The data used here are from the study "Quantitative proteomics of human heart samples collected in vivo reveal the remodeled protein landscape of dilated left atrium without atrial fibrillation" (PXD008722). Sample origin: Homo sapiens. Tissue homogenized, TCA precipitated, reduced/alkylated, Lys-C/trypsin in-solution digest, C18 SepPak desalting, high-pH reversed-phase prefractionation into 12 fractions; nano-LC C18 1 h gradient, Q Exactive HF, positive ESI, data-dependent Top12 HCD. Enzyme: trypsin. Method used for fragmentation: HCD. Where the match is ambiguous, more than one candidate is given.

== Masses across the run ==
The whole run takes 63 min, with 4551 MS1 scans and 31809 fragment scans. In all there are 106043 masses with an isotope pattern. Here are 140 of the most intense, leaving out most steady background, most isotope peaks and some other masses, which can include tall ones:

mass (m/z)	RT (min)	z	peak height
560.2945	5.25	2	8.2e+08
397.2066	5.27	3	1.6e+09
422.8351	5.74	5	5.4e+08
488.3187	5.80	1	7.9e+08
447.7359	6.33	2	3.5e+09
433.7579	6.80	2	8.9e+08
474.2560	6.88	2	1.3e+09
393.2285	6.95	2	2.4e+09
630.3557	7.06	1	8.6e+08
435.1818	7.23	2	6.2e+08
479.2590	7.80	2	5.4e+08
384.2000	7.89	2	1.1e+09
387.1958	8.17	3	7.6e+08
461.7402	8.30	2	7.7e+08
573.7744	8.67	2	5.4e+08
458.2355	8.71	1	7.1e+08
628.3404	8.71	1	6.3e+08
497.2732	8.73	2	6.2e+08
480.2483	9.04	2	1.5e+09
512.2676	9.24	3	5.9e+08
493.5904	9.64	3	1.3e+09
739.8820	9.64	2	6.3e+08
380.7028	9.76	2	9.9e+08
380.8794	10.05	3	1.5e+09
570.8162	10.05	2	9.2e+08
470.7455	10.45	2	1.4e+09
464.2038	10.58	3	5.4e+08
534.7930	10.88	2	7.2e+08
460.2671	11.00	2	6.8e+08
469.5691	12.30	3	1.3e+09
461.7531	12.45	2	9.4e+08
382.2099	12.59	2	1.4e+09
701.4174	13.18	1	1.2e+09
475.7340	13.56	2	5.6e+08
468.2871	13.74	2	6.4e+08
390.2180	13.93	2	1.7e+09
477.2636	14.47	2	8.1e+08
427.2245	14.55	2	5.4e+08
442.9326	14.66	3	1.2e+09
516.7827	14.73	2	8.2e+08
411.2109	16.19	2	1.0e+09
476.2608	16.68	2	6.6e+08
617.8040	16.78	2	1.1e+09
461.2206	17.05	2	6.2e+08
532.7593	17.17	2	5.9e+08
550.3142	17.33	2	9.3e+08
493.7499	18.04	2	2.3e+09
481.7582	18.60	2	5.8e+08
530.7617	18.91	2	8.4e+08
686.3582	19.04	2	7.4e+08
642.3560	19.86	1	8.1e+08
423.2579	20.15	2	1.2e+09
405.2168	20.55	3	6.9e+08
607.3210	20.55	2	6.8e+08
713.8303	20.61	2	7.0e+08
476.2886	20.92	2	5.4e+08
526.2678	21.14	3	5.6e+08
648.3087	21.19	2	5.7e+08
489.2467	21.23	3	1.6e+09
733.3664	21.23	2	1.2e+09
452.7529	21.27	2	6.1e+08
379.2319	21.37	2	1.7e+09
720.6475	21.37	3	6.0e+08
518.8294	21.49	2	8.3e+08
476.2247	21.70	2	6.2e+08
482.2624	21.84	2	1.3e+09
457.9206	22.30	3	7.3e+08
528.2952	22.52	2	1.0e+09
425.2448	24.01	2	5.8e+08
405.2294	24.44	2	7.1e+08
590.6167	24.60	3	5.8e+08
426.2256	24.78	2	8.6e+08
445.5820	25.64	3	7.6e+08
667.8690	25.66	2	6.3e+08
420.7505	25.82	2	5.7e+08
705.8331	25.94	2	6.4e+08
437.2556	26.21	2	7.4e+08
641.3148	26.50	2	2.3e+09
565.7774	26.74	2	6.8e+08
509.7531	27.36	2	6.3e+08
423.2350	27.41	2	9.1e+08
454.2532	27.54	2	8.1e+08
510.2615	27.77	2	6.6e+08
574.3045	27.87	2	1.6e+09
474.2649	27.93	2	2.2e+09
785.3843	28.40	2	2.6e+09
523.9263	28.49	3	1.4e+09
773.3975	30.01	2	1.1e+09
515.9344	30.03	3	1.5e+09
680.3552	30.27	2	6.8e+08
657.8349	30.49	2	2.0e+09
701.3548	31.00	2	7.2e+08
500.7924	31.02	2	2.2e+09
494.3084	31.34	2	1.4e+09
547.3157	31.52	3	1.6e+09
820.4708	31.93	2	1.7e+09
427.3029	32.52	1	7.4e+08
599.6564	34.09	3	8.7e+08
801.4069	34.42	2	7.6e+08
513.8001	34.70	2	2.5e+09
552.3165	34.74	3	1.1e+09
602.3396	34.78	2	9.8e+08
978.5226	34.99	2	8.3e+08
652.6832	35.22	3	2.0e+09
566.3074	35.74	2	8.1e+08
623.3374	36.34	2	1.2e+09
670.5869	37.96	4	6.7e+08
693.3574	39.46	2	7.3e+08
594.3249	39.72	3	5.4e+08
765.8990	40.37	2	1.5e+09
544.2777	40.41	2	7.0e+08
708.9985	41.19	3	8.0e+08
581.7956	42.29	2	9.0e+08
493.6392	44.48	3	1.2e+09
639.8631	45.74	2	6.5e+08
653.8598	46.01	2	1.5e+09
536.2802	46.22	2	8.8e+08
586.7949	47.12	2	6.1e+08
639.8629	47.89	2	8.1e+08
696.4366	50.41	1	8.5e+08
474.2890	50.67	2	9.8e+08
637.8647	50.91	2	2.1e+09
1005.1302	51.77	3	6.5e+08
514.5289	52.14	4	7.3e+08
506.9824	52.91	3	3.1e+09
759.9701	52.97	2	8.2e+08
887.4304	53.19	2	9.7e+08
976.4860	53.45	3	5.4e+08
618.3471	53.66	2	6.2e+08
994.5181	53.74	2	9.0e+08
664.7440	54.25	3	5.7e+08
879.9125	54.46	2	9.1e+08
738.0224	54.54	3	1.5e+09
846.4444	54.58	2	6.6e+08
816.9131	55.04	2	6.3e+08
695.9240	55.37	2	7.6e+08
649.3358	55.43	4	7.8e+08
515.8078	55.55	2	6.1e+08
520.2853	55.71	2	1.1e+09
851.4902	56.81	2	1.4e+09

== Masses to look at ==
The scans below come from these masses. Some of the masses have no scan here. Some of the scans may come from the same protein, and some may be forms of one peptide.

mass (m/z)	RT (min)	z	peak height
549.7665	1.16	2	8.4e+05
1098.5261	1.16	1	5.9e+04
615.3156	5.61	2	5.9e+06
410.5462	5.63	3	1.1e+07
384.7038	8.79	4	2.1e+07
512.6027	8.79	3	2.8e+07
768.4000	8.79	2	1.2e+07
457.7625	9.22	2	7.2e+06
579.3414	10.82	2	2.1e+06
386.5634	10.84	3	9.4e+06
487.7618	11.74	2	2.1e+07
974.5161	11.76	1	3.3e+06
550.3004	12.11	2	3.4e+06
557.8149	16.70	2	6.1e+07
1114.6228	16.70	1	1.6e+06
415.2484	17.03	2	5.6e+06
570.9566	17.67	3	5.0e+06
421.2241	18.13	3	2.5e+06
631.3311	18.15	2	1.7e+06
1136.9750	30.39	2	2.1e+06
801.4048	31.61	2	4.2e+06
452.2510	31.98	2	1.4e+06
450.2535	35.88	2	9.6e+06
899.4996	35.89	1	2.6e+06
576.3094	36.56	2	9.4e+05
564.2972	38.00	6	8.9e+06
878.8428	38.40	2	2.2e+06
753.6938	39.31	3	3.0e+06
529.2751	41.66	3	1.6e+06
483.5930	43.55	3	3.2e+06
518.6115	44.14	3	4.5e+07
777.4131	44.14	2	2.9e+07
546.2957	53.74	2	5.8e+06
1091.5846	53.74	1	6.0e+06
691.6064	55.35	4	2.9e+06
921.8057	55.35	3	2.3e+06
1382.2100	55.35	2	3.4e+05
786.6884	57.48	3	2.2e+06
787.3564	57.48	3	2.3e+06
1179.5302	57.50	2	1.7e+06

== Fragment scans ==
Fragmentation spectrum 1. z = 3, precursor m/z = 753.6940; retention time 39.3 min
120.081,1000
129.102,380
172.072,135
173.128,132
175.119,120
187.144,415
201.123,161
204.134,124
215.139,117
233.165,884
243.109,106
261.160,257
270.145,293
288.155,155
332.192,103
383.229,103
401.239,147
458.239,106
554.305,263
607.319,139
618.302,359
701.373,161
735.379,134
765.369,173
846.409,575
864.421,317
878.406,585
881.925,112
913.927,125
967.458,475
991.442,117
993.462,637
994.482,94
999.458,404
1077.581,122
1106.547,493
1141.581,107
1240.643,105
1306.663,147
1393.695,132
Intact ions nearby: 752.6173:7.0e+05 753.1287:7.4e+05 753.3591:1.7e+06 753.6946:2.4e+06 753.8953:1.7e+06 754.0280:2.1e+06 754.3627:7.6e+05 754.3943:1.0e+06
Proposed peptide: FLGNAPC(cam)GHYTFKFPQAM(ox)R as its M+1 isotope
Confidence: strong
Assigned peaks: y(1) = 175.119, y(5) = 618.302, y(6) = 765.369, y(9) = 1141.581, y(14)++ = 878.406, y(15)++ = 913.927, y(17)++ = 999.458, b(2) = 261.160, y(5)-CH4SO = 554.305, y(6)-CH4SO = 701.373, y(9)-CH4SO = 1077.581, y(10)-CH4SO = 1240.643, y(14)-CH4SO++ = 846.409, y(15)-CH4SO++ = 881.925, y(17)-CH4SO++ = 967.458, a(2) = 233.165, GNA internal = 243.109, immonium F = 120.081

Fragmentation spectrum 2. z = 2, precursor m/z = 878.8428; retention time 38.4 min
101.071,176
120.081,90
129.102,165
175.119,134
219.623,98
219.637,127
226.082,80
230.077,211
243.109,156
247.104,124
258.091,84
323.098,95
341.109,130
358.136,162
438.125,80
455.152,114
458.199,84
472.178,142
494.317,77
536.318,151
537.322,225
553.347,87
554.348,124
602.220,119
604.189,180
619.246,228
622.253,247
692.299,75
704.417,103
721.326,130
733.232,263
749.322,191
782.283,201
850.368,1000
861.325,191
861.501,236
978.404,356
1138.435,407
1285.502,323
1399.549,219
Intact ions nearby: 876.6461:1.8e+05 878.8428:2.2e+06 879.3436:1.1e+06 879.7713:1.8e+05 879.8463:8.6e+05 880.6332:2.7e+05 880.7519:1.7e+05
Proposed peptide: none found

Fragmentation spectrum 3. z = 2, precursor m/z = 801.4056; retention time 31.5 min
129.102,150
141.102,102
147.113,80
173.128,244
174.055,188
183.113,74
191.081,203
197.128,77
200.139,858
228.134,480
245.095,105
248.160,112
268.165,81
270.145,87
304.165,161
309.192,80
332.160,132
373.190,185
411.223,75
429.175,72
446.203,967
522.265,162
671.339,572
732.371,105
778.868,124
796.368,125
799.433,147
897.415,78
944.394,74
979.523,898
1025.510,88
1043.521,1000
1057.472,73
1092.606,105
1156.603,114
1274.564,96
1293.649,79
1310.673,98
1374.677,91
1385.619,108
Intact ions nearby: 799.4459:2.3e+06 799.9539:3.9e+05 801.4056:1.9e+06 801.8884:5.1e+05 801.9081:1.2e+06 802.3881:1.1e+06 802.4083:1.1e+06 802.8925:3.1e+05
Proposed peptide: NIW(diox)IPM(ox)KPYYTK
Confidence: moderate
Other contenders: NIW(diox)IP(ox)MKPYYTK (very weak)
Localization is not certain.
Assigned peaks for the leading candidate: y(1) = 147.113, y(2) = 248.160, y(3) = 411.223, y(5) = 671.339, y(6) = 799.433, y(8) = 1043.521, y(8)++ = 522.265, y(9) = 1156.603, y(10) = 1374.677, b(2) = 228.134, b(3) = 446.203, y(1)-H2O = 129.102, y(8)-CH4SO = 979.523, y(8)-H2O = 1025.510, y(9)-CH4SO = 1092.606, y(10)-CH4SO = 1310.673, b(3)-NH3 = 429.175, a(2) = 200.139, PM(ox) internal = 245.095, IW(diox)-CO internal = 304.165, IW(diox) internal = 332.160, PM(ox)K internal = 373.190, PM(ox)KPYY internal = 796.368

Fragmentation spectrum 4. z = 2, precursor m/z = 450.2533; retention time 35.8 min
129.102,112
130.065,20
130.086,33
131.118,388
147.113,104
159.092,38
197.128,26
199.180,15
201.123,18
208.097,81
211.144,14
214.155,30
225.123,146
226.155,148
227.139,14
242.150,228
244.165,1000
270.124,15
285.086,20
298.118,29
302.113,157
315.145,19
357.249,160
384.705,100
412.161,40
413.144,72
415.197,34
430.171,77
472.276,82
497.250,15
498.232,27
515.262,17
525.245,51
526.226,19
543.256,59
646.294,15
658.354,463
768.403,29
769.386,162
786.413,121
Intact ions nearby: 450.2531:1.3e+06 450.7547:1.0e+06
Proposed peptide: LQWDIPK
Confidence: very strong
Assigned peaks: y(1) = 147.113, y(2) = 244.165, y(3) = 357.249, y(4) = 472.276, y(5) = 658.354, y(6) = 786.413, b(2) = 242.150, b(4) = 543.256, y(1)-H2O = 129.102, y(1)-NH3 = 130.086, y(2)-H2O = 226.155, y(2)-NH3 = 227.139, y(6)-H2O = 768.403, y(6)-NH3 = 769.386, y(6)-H2O++ = 384.705, b(2)-NH3 = 225.123, b(4)-H2O = 525.245, b(4)-NH3 = 526.226, a(2) = 214.155, a(4) = 515.262, IP internal = 211.144, WD internal = 302.113, QW internal = 315.145, WDI internal = 415.197, QWD internal = 430.171, immonium W = 159.092

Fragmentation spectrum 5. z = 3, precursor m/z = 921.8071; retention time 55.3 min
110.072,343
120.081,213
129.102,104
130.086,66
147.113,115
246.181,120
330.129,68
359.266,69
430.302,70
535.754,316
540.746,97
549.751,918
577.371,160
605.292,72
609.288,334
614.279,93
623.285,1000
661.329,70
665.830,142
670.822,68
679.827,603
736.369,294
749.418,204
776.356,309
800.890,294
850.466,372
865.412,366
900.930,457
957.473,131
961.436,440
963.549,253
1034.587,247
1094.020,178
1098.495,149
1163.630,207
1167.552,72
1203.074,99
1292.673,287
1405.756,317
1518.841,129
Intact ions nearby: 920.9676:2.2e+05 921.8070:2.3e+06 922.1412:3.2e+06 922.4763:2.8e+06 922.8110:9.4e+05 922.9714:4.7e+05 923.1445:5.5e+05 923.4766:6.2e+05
Proposed peptide: EVREFN(deam)GQHFILEEAITGDFALVK
Confidence: very strong
Assigned peaks: y(1) = 147.113, y(2) = 246.181, y(3) = 359.266, y(4) = 430.302, y(5) = 577.371, y(7) = 749.418, y(8) = 850.466, y(9) = 963.549, y(10) = 1034.587, y(11) = 1163.630, y(12) = 1292.673, y(13) = 1405.756, y(14) = 1518.841, b(5) = 661.329, b(6) = 776.356, b(8) = 961.436, b(9) = 1098.495, b(9)++ = 549.751, b(10)++ = 623.285, b(11)++ = 679.827, b(12)++ = 736.369, b(13)++ = 800.890, b(14)++ = 865.412, b(15)++ = 900.930, b(16)++ = 957.473, b(19)++ = 1094.020, b(20)++ = 1167.552, b(21)++ = 1203.074, y(1)-H2O = 129.102, y(1)-NH3 = 130.086, b(9)-H2O++ = 540.746, b(10)-H2O++ = 614.279, b(11)-H2O++ = 670.822, EEA internal = 330.129, immonium H = 110.072, immonium F = 120.081

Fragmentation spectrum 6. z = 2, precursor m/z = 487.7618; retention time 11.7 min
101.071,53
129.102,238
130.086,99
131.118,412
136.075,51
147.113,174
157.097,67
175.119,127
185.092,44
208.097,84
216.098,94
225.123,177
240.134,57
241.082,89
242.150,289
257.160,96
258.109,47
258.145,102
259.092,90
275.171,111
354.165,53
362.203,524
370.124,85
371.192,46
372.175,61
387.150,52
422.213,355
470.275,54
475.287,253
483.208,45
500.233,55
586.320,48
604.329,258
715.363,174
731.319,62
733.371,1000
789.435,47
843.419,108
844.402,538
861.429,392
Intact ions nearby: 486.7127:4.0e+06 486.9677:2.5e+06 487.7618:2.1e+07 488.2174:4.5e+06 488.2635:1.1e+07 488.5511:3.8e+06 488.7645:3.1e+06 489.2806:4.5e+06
Proposed peptide: IQEEISQK
Confidence: very strong
Assigned peaks: y(1) = 147.113, y(2) = 275.171, y(3) = 362.203, y(4) = 475.287, y(5) = 604.329, y(6) = 733.371, y(7) = 861.429, b(2) = 242.150, b(3) = 371.192, b(4) = 500.233, y(1)-H2O = 129.102, y(1)-NH3 = 130.086, y(2)-H2O = 257.160, y(2)-NH3 = 258.145, y(5)-H2O = 586.320, y(6)-H2O = 715.363, y(7)-H2O = 843.419, y(7)-NH3 = 844.402, y(7)-H2O++ = 422.213, b(2)-NH3 = 225.123, b(3)-NH3 = 354.165, b(4)-NH3 = 483.208, SQ internal = 216.098, EE-H2O internal = 241.082, QE internal = 258.109, EE internal = 259.092, EEI internal = 372.175, QEE internal = 387.150, immonium Q = 101.071

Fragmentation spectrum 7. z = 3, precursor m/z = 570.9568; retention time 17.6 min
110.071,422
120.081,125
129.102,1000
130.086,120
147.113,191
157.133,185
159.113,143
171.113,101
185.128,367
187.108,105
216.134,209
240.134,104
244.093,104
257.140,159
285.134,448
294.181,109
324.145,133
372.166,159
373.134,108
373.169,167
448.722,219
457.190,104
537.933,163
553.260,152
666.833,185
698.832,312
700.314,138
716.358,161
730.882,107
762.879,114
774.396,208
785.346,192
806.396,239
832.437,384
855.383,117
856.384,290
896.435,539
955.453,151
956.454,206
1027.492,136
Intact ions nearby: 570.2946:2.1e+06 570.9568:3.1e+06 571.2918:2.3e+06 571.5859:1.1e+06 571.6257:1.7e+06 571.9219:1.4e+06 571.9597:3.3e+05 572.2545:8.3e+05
Proposed peptide: VSKNEEKPVQM(ox)MFK
Confidence: weak
Other contenders: VSKNEEKPVQMM(ox)FK (very weak)
Localization is not certain.
Assigned peaks for the leading candidate: y(1) = 147.113, y(2) = 294.181, y(5) = 700.314, y(7) = 896.435, y(7)++ = 448.722, y(11)++ = 698.832, y(12)++ = 762.879, y(13)++ = 806.396, y(13)+++ = 537.933, b(2) = 187.108, y(1)-H2O = 129.102, y(1)-NH3 = 130.086, y(7)-CH4SO = 832.437, y(11)-CH4SO++ = 666.833, y(12)-CH4SO++ = 730.882, y(13)-CH4SO++ = 774.396, a(2) = 159.113, NEE internal = 373.134, immonium F = 120.081

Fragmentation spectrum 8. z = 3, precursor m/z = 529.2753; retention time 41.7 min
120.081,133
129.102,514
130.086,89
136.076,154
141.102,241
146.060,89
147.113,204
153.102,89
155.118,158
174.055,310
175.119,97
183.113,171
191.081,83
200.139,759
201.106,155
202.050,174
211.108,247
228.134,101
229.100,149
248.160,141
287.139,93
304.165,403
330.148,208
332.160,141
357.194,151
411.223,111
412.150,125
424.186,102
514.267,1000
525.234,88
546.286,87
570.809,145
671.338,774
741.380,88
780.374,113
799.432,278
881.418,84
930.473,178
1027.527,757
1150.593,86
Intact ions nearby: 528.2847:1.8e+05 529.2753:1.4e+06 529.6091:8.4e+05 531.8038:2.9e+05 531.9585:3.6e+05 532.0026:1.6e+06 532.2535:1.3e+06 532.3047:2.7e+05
Proposed peptide: NIW(diox)IPMKPYYTK
Confidence: strong
Assigned peaks: y(1) = 147.113, y(2) = 248.160, y(3) = 411.223, y(5) = 671.338, y(6) = 799.432, y(7) = 930.473, y(8) = 1027.527, y(8)++ = 514.267, y(9)++ = 570.809, b(2) = 228.134, y(1)-H2O = 129.102, y(1)-NH3 = 130.086, b(2)-NH3 = 211.108, a(2) = 200.139, PM-CO internal = 201.106, PM internal = 229.100, IW(diox)-CO internal = 304.165, IW(diox) internal = 332.160, PMK internal = 357.194, PYY internal = 424.186, PYYT internal = 525.234, PMKPYY internal = 780.374, immonium Y = 136.076

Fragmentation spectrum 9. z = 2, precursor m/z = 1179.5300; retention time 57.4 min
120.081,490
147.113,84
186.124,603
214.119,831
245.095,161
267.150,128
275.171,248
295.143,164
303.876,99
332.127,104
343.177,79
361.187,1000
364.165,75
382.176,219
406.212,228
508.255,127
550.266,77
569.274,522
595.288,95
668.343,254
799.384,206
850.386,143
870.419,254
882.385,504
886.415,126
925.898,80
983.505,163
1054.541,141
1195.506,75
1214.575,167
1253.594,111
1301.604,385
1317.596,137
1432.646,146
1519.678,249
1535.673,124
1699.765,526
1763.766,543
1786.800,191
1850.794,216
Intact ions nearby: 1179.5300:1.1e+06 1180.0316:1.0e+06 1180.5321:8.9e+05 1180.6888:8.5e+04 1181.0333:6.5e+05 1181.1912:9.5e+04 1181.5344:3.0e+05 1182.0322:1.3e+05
Proposed peptide: NVFFSPM(ox)SMSC(cam)ALAMVYMGAK
Confidence: strong
Assigned peaks: y(1) = 147.113, y(3) = 275.171, y(4) = 406.212, y(5) = 569.274, y(6) = 668.343, y(7) = 799.384, y(8) = 870.419, y(9) = 983.505, y(10) = 1054.541, y(11) = 1214.575, y(12) = 1301.604, y(13) = 1432.646, y(14) = 1519.678, y(16) = 1763.766, y(16)++ = 882.385, y(17) = 1850.794, y(17)++ = 925.898, b(2) = 214.119, b(3) = 361.187, b(4) = 508.255, b(5) = 595.288, y(16)-CH4SO = 1699.765, y(16)-CH4SO++ = 850.386, y(17)-CH4SO = 1786.800, b(3)-H2O = 343.177, a(2) = 186.124, PM(ox) internal = 245.095, FF-CO internal = 267.150, FF internal = 295.143, SPM(ox) internal = 332.127, FFS-H2O internal = 364.165, FFS internal = 382.176, immonium F = 120.081

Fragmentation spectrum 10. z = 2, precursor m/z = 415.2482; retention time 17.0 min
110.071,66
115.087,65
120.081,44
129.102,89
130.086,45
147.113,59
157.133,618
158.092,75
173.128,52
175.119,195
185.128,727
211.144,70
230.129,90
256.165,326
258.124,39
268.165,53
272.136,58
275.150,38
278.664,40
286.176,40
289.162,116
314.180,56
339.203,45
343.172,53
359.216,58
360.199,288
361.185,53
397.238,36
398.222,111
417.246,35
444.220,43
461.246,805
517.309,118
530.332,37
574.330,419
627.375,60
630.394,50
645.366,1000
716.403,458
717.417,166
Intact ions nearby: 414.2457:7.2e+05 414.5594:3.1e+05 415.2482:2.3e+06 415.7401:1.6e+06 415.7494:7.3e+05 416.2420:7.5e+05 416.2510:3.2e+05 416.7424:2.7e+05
Proposed peptide: LAALTAGGR
Confidence: very strong
Assigned peaks: y(1) = 175.119, y(3) = 289.162, y(4) = 360.199, y(5) = 461.246, y(6) = 574.330, y(7) = 645.366, y(8) = 716.403, b(2) = 185.128, b(3) = 256.165, y(1)-NH3 = 158.092, y(3)-NH3 = 272.136, y(4)-NH3 = 343.172, y(5)-NH3 = 444.220, y(6)-H2O++ = 278.664, y(7)-H2O++ = 314.180, a(2) = 157.133, ALT-H2O internal = 268.165, ALT internal = 286.176

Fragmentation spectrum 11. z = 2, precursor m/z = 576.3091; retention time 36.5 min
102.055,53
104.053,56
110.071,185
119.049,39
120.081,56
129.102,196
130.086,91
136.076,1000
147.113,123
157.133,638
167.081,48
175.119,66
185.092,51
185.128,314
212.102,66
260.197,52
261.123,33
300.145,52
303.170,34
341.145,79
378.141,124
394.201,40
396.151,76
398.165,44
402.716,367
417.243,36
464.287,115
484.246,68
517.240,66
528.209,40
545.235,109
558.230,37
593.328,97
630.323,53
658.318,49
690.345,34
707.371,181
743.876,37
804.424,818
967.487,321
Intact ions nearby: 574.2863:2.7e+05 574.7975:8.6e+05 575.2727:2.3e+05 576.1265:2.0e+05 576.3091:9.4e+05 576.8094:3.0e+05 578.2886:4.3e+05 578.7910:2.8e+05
Proposed peptide: AIYPNEGFLK
Confidence: very strong
Assigned peaks: y(1) = 147.113, y(2) = 260.197, y(4) = 464.287, y(5) = 593.328, y(6) = 707.371, y(7) = 804.424, y(7)++ = 402.716, y(8) = 967.487, y(8)++ = 484.246, b(2) = 185.128, y(1)-H2O = 129.102, y(1)-NH3 = 130.086, y(6)-NH3 = 690.345, y(7)-NH3++ = 394.201, a(2) = 157.133, PN internal = 212.102, YP internal = 261.123, PNE internal = 341.145, PNEG internal = 398.165, PNEGF internal = 545.235, PNEGFL internal = 658.318, immonium E = 102.055, immonium F = 120.081, immonium Y = 136.076

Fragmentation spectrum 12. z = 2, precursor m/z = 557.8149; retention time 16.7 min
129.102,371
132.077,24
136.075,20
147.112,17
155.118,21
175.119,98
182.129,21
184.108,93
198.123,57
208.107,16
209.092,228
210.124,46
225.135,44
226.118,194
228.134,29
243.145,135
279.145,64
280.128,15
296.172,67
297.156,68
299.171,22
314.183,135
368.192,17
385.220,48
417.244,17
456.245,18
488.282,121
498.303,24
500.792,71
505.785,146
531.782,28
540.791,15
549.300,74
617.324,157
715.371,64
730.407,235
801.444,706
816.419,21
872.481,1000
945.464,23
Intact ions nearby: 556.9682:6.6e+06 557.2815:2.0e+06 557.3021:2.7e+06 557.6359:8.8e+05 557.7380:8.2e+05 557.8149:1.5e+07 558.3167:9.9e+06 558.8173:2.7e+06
Proposed peptide: NKAALEAIER
Confidence: very strong
Assigned peaks: y(1) = 175.119, y(3) = 417.244, y(4) = 488.282, y(5) = 617.324, y(6) = 730.407, y(7) = 801.444, y(8) = 872.481, y(9)++ = 500.792, b(2) = 243.145, b(3) = 314.183, b(4) = 385.220, b(5) = 498.303, b(2)-H2O = 225.135, b(2)-NH3 = 226.118, b(3)-H2O = 296.172, b(3)-NH3 = 297.156, b(4)-NH3 = 368.192, p-NH3++ = 549.300

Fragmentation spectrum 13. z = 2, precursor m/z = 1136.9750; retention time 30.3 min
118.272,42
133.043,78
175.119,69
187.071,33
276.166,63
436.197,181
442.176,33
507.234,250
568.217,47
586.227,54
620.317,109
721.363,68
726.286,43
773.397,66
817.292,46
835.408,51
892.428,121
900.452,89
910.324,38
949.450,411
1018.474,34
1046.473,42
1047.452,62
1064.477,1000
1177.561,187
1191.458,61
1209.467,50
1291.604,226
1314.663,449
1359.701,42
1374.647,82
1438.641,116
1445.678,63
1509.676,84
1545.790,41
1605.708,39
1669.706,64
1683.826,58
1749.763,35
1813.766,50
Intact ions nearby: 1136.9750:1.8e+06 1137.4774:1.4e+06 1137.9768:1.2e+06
Proposed peptide: EGIC(cam)GSC(cam)AM(ox)NIN(deam)GGNTLAC(cam)TR
Confidence: very strong
Assigned peaks: y(1) = 175.119, y(2) = 276.166, y(3) = 436.197, y(4) = 507.234, y(5) = 620.317, y(6) = 721.363, y(7) = 835.408, y(8) = 892.428, y(9) = 949.450, y(10) = 1064.477, y(11) = 1177.561, y(12) = 1291.604, y(13) = 1438.641, y(14) = 1509.676, y(15) = 1669.706, y(17) = 1813.766, b(2) = 187.071, b(11) = 1209.467, y(10)-H2O = 1046.473, y(10)-NH3 = 1047.452, y(13)-CH4SO = 1374.647, y(14)-CH4SO = 1445.678, y(15)-CH4SO = 1605.708, y(17)-CH4SO = 1749.763, b(4)-H2O = 442.176, b(6)-H2O = 586.227, b(8)-H2O = 817.292, b(11)-H2O = 1191.458, immonium C(cam) = 133.043

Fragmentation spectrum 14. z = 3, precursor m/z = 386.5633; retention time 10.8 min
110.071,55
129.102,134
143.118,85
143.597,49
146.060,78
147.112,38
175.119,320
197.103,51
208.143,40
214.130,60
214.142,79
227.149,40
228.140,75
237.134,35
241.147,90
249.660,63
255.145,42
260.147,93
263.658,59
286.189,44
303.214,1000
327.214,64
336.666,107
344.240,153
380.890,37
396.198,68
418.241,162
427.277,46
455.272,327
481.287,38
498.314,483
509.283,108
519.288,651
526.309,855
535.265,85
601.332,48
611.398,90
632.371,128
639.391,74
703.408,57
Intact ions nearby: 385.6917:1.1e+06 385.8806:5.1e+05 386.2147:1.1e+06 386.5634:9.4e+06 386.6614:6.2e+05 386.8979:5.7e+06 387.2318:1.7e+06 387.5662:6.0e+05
Proposed peptide: GRLQAITDKR
Confidence: very strong
Assigned peaks: y(1) = 175.119, y(2) = 303.214, y(3) = 418.241, y(4) = 519.288, y(4)++ = 260.147, y(5) = 632.371, y(6) = 703.408, b(2) = 214.130, b(3) = 327.214, b(4) = 455.272, b(4)++ = 228.140, b(5) = 526.309, b(5)++ = 263.658, b(6) = 639.391, y(2)-NH3 = 286.189, y(2)-NH3++ = 143.597, b(2)-NH3 = 197.103, b(5)-NH3 = 509.283, b(5)-NH3++ = 255.145, a(4) = 427.277, a(5) = 498.314, a(6) = 611.398, p-NH3+++ = 380.890

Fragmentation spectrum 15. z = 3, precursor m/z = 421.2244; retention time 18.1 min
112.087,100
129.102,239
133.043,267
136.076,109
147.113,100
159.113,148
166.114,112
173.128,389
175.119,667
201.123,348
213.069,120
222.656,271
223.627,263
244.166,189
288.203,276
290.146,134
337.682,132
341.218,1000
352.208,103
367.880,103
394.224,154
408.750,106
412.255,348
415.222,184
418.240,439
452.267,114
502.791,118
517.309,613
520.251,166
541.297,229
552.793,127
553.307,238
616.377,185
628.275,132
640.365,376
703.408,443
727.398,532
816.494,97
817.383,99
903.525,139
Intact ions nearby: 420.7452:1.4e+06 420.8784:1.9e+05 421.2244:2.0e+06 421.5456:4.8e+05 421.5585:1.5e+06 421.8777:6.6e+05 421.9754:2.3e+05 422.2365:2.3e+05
Proposed peptide: C(cam)PTSLSVVKDR
Confidence: very strong
Assigned peaks: y(1) = 175.119, y(2) = 290.146, y(3) = 418.240, y(4) = 517.309, y(5) = 616.377, y(6) = 703.408, y(6)++ = 352.208, y(7) = 816.494, y(7)++ = 408.750, y(8) = 903.525, y(8)++ = 452.267, y(9)++ = 502.791, y(10)+++ = 367.880, b(6)-H2O = 628.275, a(1) = 133.043, p-H2O+++ = 415.222, immonium R-NH3 = 112.087

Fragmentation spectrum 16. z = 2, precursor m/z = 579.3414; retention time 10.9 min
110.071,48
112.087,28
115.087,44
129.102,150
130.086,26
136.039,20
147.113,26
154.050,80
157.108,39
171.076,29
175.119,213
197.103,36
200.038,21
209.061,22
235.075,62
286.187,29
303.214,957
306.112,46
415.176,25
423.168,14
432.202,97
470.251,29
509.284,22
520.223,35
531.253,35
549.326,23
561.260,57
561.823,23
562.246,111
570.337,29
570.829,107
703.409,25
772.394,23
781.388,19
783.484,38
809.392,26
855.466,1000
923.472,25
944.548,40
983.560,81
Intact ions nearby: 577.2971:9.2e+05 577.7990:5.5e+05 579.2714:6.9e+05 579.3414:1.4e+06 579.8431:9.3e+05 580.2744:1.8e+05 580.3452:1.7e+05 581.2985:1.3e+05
The same neutral mass as scan 14, in a different charge state and at about the same time. Shared peaks include scan 14's y(1), y(2) and y(6).
Proposed peptide: GRLQAITDKR
Confidence: strong
Assigned peaks: y(1) = 175.119, y(2) = 303.214, y(6) = 703.409, y(8) = 944.548, b(8) = 855.466, b(9) = 983.560, y(1)-H2O = 157.108, y(2)-NH3 = 286.187, b(2)-NH3 = 197.103, b(5)-NH3 = 509.284, p-H2O++ = 570.337, p-NH3++ = 570.829, immonium R-NH3 = 112.087

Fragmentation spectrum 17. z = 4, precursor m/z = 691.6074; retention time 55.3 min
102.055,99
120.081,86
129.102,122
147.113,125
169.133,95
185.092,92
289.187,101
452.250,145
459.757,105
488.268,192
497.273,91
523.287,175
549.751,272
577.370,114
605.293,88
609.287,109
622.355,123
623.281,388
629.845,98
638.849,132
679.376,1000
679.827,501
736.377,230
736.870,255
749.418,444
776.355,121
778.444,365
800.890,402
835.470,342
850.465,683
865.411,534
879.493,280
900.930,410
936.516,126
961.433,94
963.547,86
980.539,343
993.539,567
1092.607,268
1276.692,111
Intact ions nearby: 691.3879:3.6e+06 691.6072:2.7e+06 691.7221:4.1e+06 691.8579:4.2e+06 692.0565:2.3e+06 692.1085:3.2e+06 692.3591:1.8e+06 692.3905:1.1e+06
The same neutral mass as scan 5, in a different charge state and at about the same time. The peaks in common include that scan's b(13)++, b(14)++, b(15)++, y(1), y(5), y(7), y(8) and y(9).
Proposed peptide: EVREFN(deam)GQHFILEEAITGDFALVK
Confidence: strong
Assigned peaks: y(1) = 147.113, y(5) = 577.370, y(5)++ = 289.187, y(7) = 749.418, y(8) = 850.465, y(9) = 963.547, b(6) = 776.355, b(8) = 961.433, b(9)++ = 549.751, b(10)++ = 623.281, b(11)++ = 679.827, b(13)++ = 800.890, b(14)++ = 865.411, b(15)++ = 900.930, y(1)-H2O = 129.102, a(1) = 102.055, immonium F = 120.081

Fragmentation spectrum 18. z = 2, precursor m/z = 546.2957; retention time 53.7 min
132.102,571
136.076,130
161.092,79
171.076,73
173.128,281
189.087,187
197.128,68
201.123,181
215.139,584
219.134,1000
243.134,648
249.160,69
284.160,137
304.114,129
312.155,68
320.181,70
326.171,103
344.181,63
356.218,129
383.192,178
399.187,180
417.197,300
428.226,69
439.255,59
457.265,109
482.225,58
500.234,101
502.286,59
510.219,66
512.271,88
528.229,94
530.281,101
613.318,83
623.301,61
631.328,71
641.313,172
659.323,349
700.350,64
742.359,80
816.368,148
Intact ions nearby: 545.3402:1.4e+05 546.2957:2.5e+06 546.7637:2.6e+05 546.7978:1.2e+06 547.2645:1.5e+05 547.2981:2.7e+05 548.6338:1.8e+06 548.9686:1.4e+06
Proposed peptide: IELTSDLTSL
Confidence: very strong
Assigned peaks: y(1) = 132.102, y(2) = 219.134, y(3) = 320.181, b(2) = 243.134, b(3) = 356.218, b(4) = 457.265, b(6) = 659.323, y(2)-H2O = 201.123, y(5)-H2O = 530.281, b(4)-H2O = 439.255, b(6)-H2O = 641.313, a(2) = 215.139, a(6) = 631.328, TS-CO internal = 161.092, TS-H2O internal = 171.076, TS internal = 189.087, TSD internal = 304.114, ELT-H2O internal = 326.171, ELT internal = 344.181, LTSD internal = 417.197

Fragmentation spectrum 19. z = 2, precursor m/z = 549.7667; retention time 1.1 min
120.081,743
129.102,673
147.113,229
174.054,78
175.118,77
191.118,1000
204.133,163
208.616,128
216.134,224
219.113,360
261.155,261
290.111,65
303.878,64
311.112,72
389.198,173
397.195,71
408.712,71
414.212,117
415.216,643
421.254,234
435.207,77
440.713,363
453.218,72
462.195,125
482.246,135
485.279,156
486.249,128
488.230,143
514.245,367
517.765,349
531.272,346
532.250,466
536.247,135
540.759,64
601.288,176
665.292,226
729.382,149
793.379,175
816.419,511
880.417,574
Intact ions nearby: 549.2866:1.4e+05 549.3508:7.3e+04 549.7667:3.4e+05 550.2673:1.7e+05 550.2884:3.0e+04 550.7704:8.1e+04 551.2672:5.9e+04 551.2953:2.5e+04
Proposed peptide: AFSKENM(ox)QK
Confidence: very strong
Assigned peaks: y(1) = 147.113, y(4) = 536.247, y(5) = 665.292, y(6) = 793.379, y(6)++ = 397.195, y(7) = 880.417, y(7)++ = 440.713, y(8)++ = 514.245, b(2) = 219.113, y(1)-H2O = 129.102, y(5)-CH4SO = 601.288, y(6)-CH4SO = 729.382, y(7)-CH4SO = 816.419, y(7)-CH4SO++ = 408.712, y(8)-CH4SO++ = 482.246, b(4)-H2O++ = 208.616, a(2) = 191.118, p-CH4SO++ = 517.765, p-H2O++ = 540.759, SK internal = 216.134, immonium F = 120.081

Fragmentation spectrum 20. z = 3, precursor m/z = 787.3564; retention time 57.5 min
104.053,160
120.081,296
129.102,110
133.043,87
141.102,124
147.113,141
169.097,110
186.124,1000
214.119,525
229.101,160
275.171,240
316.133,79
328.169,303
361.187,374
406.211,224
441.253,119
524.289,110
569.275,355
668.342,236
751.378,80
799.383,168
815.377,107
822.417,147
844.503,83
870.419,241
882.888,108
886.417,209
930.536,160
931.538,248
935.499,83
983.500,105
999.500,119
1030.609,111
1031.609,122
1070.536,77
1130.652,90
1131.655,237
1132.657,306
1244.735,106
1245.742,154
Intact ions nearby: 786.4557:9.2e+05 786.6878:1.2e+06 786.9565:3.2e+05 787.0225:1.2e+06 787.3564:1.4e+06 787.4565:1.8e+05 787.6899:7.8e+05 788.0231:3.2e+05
Proposed peptide: NVFFSPMSMSC(cam)ALAM(ox)VYMGAK as its M+2 isotope
Confidence: strong
Other contenders: NVFFSPMSM(ox)SC(cam)ALAMVYMGAK as its M+2 isotope (very weak); NVFFSPM(ox)SMSC(cam)ALAMVYMGAK as its M+2 isotope (very weak)
Localization is not certain.
Assigned peaks for the leading candidate: y(1) = 147.113, y(3) = 275.171, y(4) = 406.211, y(5) = 569.275, y(6) = 668.342, y(7) = 815.377, y(8) = 886.417, y(9) = 999.500, y(10) = 1070.536, b(2) = 214.119, b(3) = 361.187, y(1)-H2O = 129.102, y(7)-CH4SO = 751.378, y(8)-CH4SO = 822.417, y(9)-CH4SO = 935.499, a(2) = 186.124, PM internal = 229.101, SPM internal = 316.133, immonium M = 104.053, immonium F = 120.081, immonium C(cam) = 133.043

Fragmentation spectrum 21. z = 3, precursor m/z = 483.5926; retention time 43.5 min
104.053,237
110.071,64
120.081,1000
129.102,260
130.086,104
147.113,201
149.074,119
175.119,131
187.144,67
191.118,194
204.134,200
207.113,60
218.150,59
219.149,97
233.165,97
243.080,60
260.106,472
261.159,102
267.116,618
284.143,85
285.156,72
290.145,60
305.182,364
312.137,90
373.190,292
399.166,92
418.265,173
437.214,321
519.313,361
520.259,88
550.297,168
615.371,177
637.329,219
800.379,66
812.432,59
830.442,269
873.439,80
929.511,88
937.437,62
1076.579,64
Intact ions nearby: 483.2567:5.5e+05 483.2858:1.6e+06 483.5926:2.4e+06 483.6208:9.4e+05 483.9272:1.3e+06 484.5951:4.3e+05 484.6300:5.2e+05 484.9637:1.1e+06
Proposed peptide: LGNIIHAM(ox)IMYR as its M+1 isotope
Confidence: very weak
Other contenders: LGNIIHAMIM(ox)YR as its M+1 isotope (very weak)
Localization is not certain.
Assigned peaks for the leading candidate: y(1) = 175.119, y(6) = 800.379, y(7) = 937.437, b(3) = 285.156, b(11)++ = 637.329, y(7)-CH4SO = 873.439, immonium M = 104.053, immonium H = 110.071

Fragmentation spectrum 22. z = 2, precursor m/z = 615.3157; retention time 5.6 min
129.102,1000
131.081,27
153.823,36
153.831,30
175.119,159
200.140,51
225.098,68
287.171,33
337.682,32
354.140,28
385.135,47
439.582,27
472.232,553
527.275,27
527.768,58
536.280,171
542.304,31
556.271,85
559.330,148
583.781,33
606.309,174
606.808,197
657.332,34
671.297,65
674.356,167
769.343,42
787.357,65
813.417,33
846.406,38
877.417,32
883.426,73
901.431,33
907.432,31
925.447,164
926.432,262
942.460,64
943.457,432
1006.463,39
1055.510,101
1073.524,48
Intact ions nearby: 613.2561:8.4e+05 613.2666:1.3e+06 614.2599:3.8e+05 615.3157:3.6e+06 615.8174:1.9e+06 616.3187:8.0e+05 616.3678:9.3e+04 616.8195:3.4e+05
Proposed peptide: SAKPGDDVRER
Confidence: very strong
Assigned peaks: y(1) = 175.119, y(4) = 559.330, y(5) = 674.356, y(5)++ = 337.682, y(7) = 846.406, y(8) = 943.457, y(8)++ = 472.232, y(9)++ = 536.280, b(3) = 287.171, b(6) = 556.271, b(7) = 671.297, b(10) = 1055.510, y(4)-NH3 = 542.304, y(5)-NH3 = 657.332, y(8)-H2O = 925.447, y(8)-NH3 = 926.432, y(9)-H2O++ = 527.275, y(9)-NH3++ = 527.768, a(2) = 131.081, p-H2O++ = 606.309, AK internal = 200.140, PGDD internal = 385.135, p-H2O++ iso1 = 606.808

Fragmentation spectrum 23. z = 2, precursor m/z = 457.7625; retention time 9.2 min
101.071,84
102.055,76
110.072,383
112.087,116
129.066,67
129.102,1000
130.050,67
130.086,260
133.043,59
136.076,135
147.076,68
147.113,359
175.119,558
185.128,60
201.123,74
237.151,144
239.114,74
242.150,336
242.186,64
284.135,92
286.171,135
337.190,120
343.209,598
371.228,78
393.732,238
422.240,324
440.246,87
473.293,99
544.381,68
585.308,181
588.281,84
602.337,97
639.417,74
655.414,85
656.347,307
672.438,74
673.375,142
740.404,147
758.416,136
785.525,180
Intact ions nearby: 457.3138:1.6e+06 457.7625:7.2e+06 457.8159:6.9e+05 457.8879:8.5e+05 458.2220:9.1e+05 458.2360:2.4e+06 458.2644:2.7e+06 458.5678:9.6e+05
Proposed peptide: GALAEAARR
Confidence: very strong
Assigned peaks: y(1) = 175.119, y(4) = 473.293, y(4)++ = 237.151, y(5) = 602.337, y(6) = 673.375, y(6)++ = 337.190, y(7)++ = 393.732, b(2) = 129.066, b(3) = 242.150, b(8) = 740.404, y(5)-NH3 = 585.308, y(6)-NH3 = 656.347, a(2) = 101.071, immonium E = 102.055, immonium R-NH3 = 112.087

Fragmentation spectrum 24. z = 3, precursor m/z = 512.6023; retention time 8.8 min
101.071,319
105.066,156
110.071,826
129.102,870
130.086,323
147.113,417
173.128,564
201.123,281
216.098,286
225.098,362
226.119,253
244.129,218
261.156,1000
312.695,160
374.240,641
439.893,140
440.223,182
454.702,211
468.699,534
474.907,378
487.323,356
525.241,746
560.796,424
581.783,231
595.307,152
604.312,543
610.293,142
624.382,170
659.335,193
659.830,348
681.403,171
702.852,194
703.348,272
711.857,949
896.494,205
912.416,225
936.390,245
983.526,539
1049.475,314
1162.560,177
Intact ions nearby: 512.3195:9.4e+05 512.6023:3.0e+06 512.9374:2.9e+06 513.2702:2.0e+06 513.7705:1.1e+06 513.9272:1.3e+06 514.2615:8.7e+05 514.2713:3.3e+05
Proposed peptide: LSQSHSNTGHIINK
Confidence: very strong
Assigned peaks: y(1) = 147.113, y(2) = 261.156, y(3) = 374.240, y(4) = 487.323, y(5) = 624.382, y(5)++ = 312.695, y(6) = 681.403, y(8) = 896.494, y(9) = 983.526, y(10)++ = 560.796, y(11)++ = 604.312, y(13)++ = 711.857, y(13)+++ = 474.907, b(2) = 201.123, b(9) = 912.416, b(10) = 1049.475, b(10)++ = 525.241, b(11) = 1162.560, b(11)++ = 581.783, y(1)-H2O = 129.102, y(1)-NH3 = 130.086, y(2)-NH3 = 244.129, y(11)-H2O++ = 595.307, y(12)-H2O++ = 659.335, y(12)-NH3++ = 659.830, y(13)-H2O++ = 702.852, y(13)-NH3++ = 703.348, a(2) = 173.128, SQ internal = 216.098, SH internal = 225.098, immonium Q = 101.071, immonium H = 110.071

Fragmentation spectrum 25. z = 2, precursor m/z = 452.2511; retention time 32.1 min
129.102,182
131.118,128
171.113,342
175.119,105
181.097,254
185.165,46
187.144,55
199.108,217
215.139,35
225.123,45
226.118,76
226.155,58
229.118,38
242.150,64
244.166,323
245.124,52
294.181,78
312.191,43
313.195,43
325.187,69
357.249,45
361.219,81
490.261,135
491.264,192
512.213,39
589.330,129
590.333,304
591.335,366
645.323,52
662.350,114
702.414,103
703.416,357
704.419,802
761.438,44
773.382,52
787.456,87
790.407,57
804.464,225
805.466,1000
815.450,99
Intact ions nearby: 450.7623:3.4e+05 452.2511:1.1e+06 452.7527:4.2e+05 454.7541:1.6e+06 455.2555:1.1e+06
Proposed peptide: LQW(kyn)DIPK
Confidence: weak
Assigned peaks: y(2) = 244.166, y(3) = 357.249, y(5) = 662.350, y(6) = 790.407, b(2) = 242.150, y(1)-H2O = 129.102, y(2)-H2O = 226.155, y(5)-NH3 = 645.323, y(6)-NH3 = 773.382, b(2)-NH3 = 225.123

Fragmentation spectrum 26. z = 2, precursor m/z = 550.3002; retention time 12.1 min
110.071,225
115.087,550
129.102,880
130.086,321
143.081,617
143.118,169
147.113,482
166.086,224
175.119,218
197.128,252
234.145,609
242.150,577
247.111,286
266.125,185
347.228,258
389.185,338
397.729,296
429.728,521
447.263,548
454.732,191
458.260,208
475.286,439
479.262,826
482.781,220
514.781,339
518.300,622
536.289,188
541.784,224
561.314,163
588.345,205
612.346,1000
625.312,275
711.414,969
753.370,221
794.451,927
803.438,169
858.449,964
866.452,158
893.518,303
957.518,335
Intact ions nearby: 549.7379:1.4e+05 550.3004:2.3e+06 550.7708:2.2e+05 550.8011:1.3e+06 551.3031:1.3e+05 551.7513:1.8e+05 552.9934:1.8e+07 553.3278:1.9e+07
Proposed peptide: AAVM(ox)VHQLSK
Confidence: very strong
Assigned peaks: y(1) = 147.113, y(2) = 234.145, y(3) = 347.228, y(4) = 475.286, y(5) = 612.346, y(6) = 711.414, y(7) = 858.449, y(7)++ = 429.728, y(8) = 957.518, y(8)++ = 479.262, y(9)++ = 514.781, b(2) = 143.081, b(3) = 242.150, b(4) = 389.185, b(6) = 625.312, b(7) = 753.370, b(8) = 866.452, y(1)-H2O = 129.102, y(1)-NH3 = 130.086, y(4)-NH3 = 458.260, y(7)-CH4SO = 794.451, y(7)-CH4SO++ = 397.729, y(8)-CH4SO = 893.518, y(8)-CH4SO++ = 447.263, y(9)-CH4SO++ = 482.781, b(6)-CH4SO = 561.314, a(2) = 115.087, p-CH4SO++ = 518.300, p-NH3++ = 541.784, VM(ox) internal = 247.111, HQ internal = 266.125, immonium H = 110.071

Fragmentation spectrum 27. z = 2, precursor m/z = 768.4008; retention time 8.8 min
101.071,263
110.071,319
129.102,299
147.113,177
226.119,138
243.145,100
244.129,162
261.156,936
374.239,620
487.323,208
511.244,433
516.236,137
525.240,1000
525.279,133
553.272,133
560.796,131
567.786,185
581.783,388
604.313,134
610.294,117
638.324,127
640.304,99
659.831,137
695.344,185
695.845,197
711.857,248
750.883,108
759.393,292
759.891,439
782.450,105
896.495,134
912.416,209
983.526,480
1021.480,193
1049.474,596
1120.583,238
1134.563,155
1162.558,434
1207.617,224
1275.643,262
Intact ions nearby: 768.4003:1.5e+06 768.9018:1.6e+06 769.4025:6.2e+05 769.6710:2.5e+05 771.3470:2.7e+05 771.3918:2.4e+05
The same neutral mass as scan 24, at another charge and at about the same time. The peaks in common include scan 24's y(2), y(3), y(4), y(8), y(9), y(10)++, y(11)++ and y(13)++.
Proposed peptide: LSQSHSNTGHIINK
Confidence: very strong
Assigned peaks: y(1) = 147.113, y(2) = 261.156, y(3) = 374.239, y(4) = 487.323, y(7) = 782.450, y(8) = 896.495, y(9) = 983.526, y(10) = 1120.583, y(10)++ = 560.796, y(11) = 1207.617, y(11)++ = 604.313, y(13)++ = 711.857, b(5) = 553.272, b(6) = 640.304, b(9) = 912.416, b(10) = 1049.474, b(10)++ = 525.240, b(11) = 1162.558, b(11)++ = 581.783, b(12) = 1275.643, b(12)++ = 638.324, b(13)++ = 695.344, y(1)-H2O = 129.102, y(2)-H2O = 243.145, y(2)-NH3 = 244.129, y(12)-NH3++ = 659.831, b(10)-H2O++ = 516.236, a(5) = 525.279, a(10) = 1021.480, a(11) = 1134.563, p-H2O++ = 759.393, p-NH3++ = 759.891, immonium Q = 101.071, immonium H = 110.071, b(13)++ iso1 = 695.845

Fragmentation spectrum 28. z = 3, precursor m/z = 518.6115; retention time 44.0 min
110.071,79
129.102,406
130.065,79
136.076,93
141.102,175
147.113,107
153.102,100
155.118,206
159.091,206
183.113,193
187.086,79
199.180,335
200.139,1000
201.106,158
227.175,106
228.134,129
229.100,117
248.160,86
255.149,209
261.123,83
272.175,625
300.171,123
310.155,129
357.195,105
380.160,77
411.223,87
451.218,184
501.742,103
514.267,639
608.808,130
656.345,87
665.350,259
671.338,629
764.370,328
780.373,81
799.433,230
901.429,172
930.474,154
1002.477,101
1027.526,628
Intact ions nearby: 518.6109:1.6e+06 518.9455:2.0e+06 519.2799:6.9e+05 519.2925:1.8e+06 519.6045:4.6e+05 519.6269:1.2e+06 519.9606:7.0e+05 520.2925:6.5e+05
Relative to scan 8, the neutral mass is about 31.99 Da lighter. The peaks in common include that scan's y(1), y(2), y(3), y(5), y(6), y(7), y(8) and y(8)++.
Proposed peptide: NIWIPMKPYYTK
Confidence: very strong
Assigned peaks: y(1) = 147.113, y(2) = 248.160, y(3) = 411.223, y(5) = 671.338, y(6) = 799.433, y(7) = 930.474, y(8) = 1027.526, y(8)++ = 514.267, b(2) = 228.134, y(1)-H2O = 129.102, a(2) = 200.139, PM-CO internal = 201.106, PM internal = 229.100, PY internal = 261.123, IW-CO internal = 272.175, IW internal = 300.171, PMK internal = 357.195, PMKPYY internal = 780.373, immonium Y = 136.076, immonium W = 159.091

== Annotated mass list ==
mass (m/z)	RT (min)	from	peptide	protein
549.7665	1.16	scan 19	AFSKENM(ox)QK	CAVIN4
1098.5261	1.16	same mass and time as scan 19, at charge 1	AFSKENM(ox)QK	CAVIN4
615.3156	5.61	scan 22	SAKPGDDVRER	OXCT1
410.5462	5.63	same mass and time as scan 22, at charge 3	SAKPGDDVRER	OXCT1
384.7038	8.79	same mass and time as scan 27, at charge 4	LSQSHSNTGHIINK	CAVIN4
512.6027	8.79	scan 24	LSQSHSNTGHIINK	CAVIN4
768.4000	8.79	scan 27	LSQSHSNTGHIINK	CAVIN4
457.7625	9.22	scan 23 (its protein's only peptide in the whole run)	GALAEAARR	AKT1S1 (rests on one peptide)
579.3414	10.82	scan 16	GRLQAITDKR	PALMD
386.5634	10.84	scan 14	GRLQAITDKR	PALMD
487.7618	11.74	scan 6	IQEEISQK	PALMD
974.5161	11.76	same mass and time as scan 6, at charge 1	IQEEISQK	PALMD
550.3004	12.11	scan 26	AAVM(ox)VHQLSK	CTNNB1
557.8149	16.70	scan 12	NKAALEAIER	CPT1B
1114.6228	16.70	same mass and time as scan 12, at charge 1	NKAALEAIER	CPT1B
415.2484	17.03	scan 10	LAALTAGGR	CPT1B
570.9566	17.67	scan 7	VSKNEEKPVQM(ox)MFK (site uncertain)	SERPINB6
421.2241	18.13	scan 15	C(cam)PTSLSVVKDR	CAVIN4
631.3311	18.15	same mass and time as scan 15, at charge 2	C(cam)PTSLSVVKDR	CAVIN4
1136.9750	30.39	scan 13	EGIC(cam)GSC(cam)AM(ox)NIN(deam)GGNTLAC(cam)TR	SDHB
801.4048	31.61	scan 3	NIW(diox)IPM(ox)KPYYTK (site uncertain)	ATP5MJ
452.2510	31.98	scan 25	LQW(kyn)DIPK (only a guess)	CPT1B, if the peptide is right
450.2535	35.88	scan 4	LQWDIPK	CPT1B
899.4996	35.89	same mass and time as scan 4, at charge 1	LQWDIPK	CPT1B
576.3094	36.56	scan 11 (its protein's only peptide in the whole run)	AIYPNEGFLK	STYXL2 (rests on one peptide)
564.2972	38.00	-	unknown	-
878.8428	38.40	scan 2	unknown	-
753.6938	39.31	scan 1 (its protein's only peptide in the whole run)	FLGNAPC(cam)GHYTFKFPQAM(ox)R as its M+1 isotope	MRPL46 (rests on one peptide)
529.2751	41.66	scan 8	NIW(diox)IPMKPYYTK	ATP5MJ
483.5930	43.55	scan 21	LGNIIHAM(ox)IMYR as its M+1 isotope (only a guess)	CPT1B, if the peptide is right
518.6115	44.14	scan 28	NIWIPMKPYYTK	ATP5MJ
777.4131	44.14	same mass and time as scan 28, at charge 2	NIWIPMKPYYTK	ATP5MJ
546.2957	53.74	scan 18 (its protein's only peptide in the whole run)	IELTSDLTSL	MXRA7 (rests on one peptide)
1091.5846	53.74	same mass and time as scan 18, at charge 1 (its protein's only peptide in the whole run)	IELTSDLTSL	MXRA7 (rests on one peptide)
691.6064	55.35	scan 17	EVREFN(deam)GQHFILEEAITGDFALVK	OXCT1
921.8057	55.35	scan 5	EVREFN(deam)GQHFILEEAITGDFALVK	OXCT1
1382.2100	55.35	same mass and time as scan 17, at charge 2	EVREFN(deam)GQHFILEEAITGDFALVK	OXCT1
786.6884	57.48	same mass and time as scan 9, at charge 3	NVFFSPM(ox)SMSC(cam)ALAMVYMGAK	SERPINB6
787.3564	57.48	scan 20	NVFFSPMSMSC(cam)ALAM(ox)VYMGAK as its M+2 isotope (site uncertain)	SERPINB6
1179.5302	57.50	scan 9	NVFFSPM(ox)SMSC(cam)ALAMVYMGAK	SERPINB6

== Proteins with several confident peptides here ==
- Scans 4, 10 and 12: 3 peptides of Carnitine O-palmitoyltransferase 1, muscle isoform (CPT1B, Q92523). These scans cover residues 381-389, 405-414 and 518-524 of its 772 residues. Scans 21 and 25 may belong here too.
- Scans 5, 17 and 22: 2 peptides of Succinyl-CoA:3-ketoacid coenzyme A transferase 1, mitochondrial (OXCT1, P55809). These scans cover residues 188-211 and 294-304 of its 520 residues.
- Scans 6, 14 and 16: 2 peptides of Palmdelphin (PALMD, Q9NP74). These scans cover residues 9-18 and 20-27 of its 551 residues.
- Scans 7, 9 and 20: 2 peptides of Serpin B6 (SERPINB6, P35237). These scans cover residues 26-46 and 189-202 of its 376 residues.
- Scans 15, 19, 24 and 27: 3 peptides of Caveolae-associated protein 4 (CAVIN4, Q5BKX8). These scans cover residues 75-88, 141-151 and 201-209 of its 364 residues.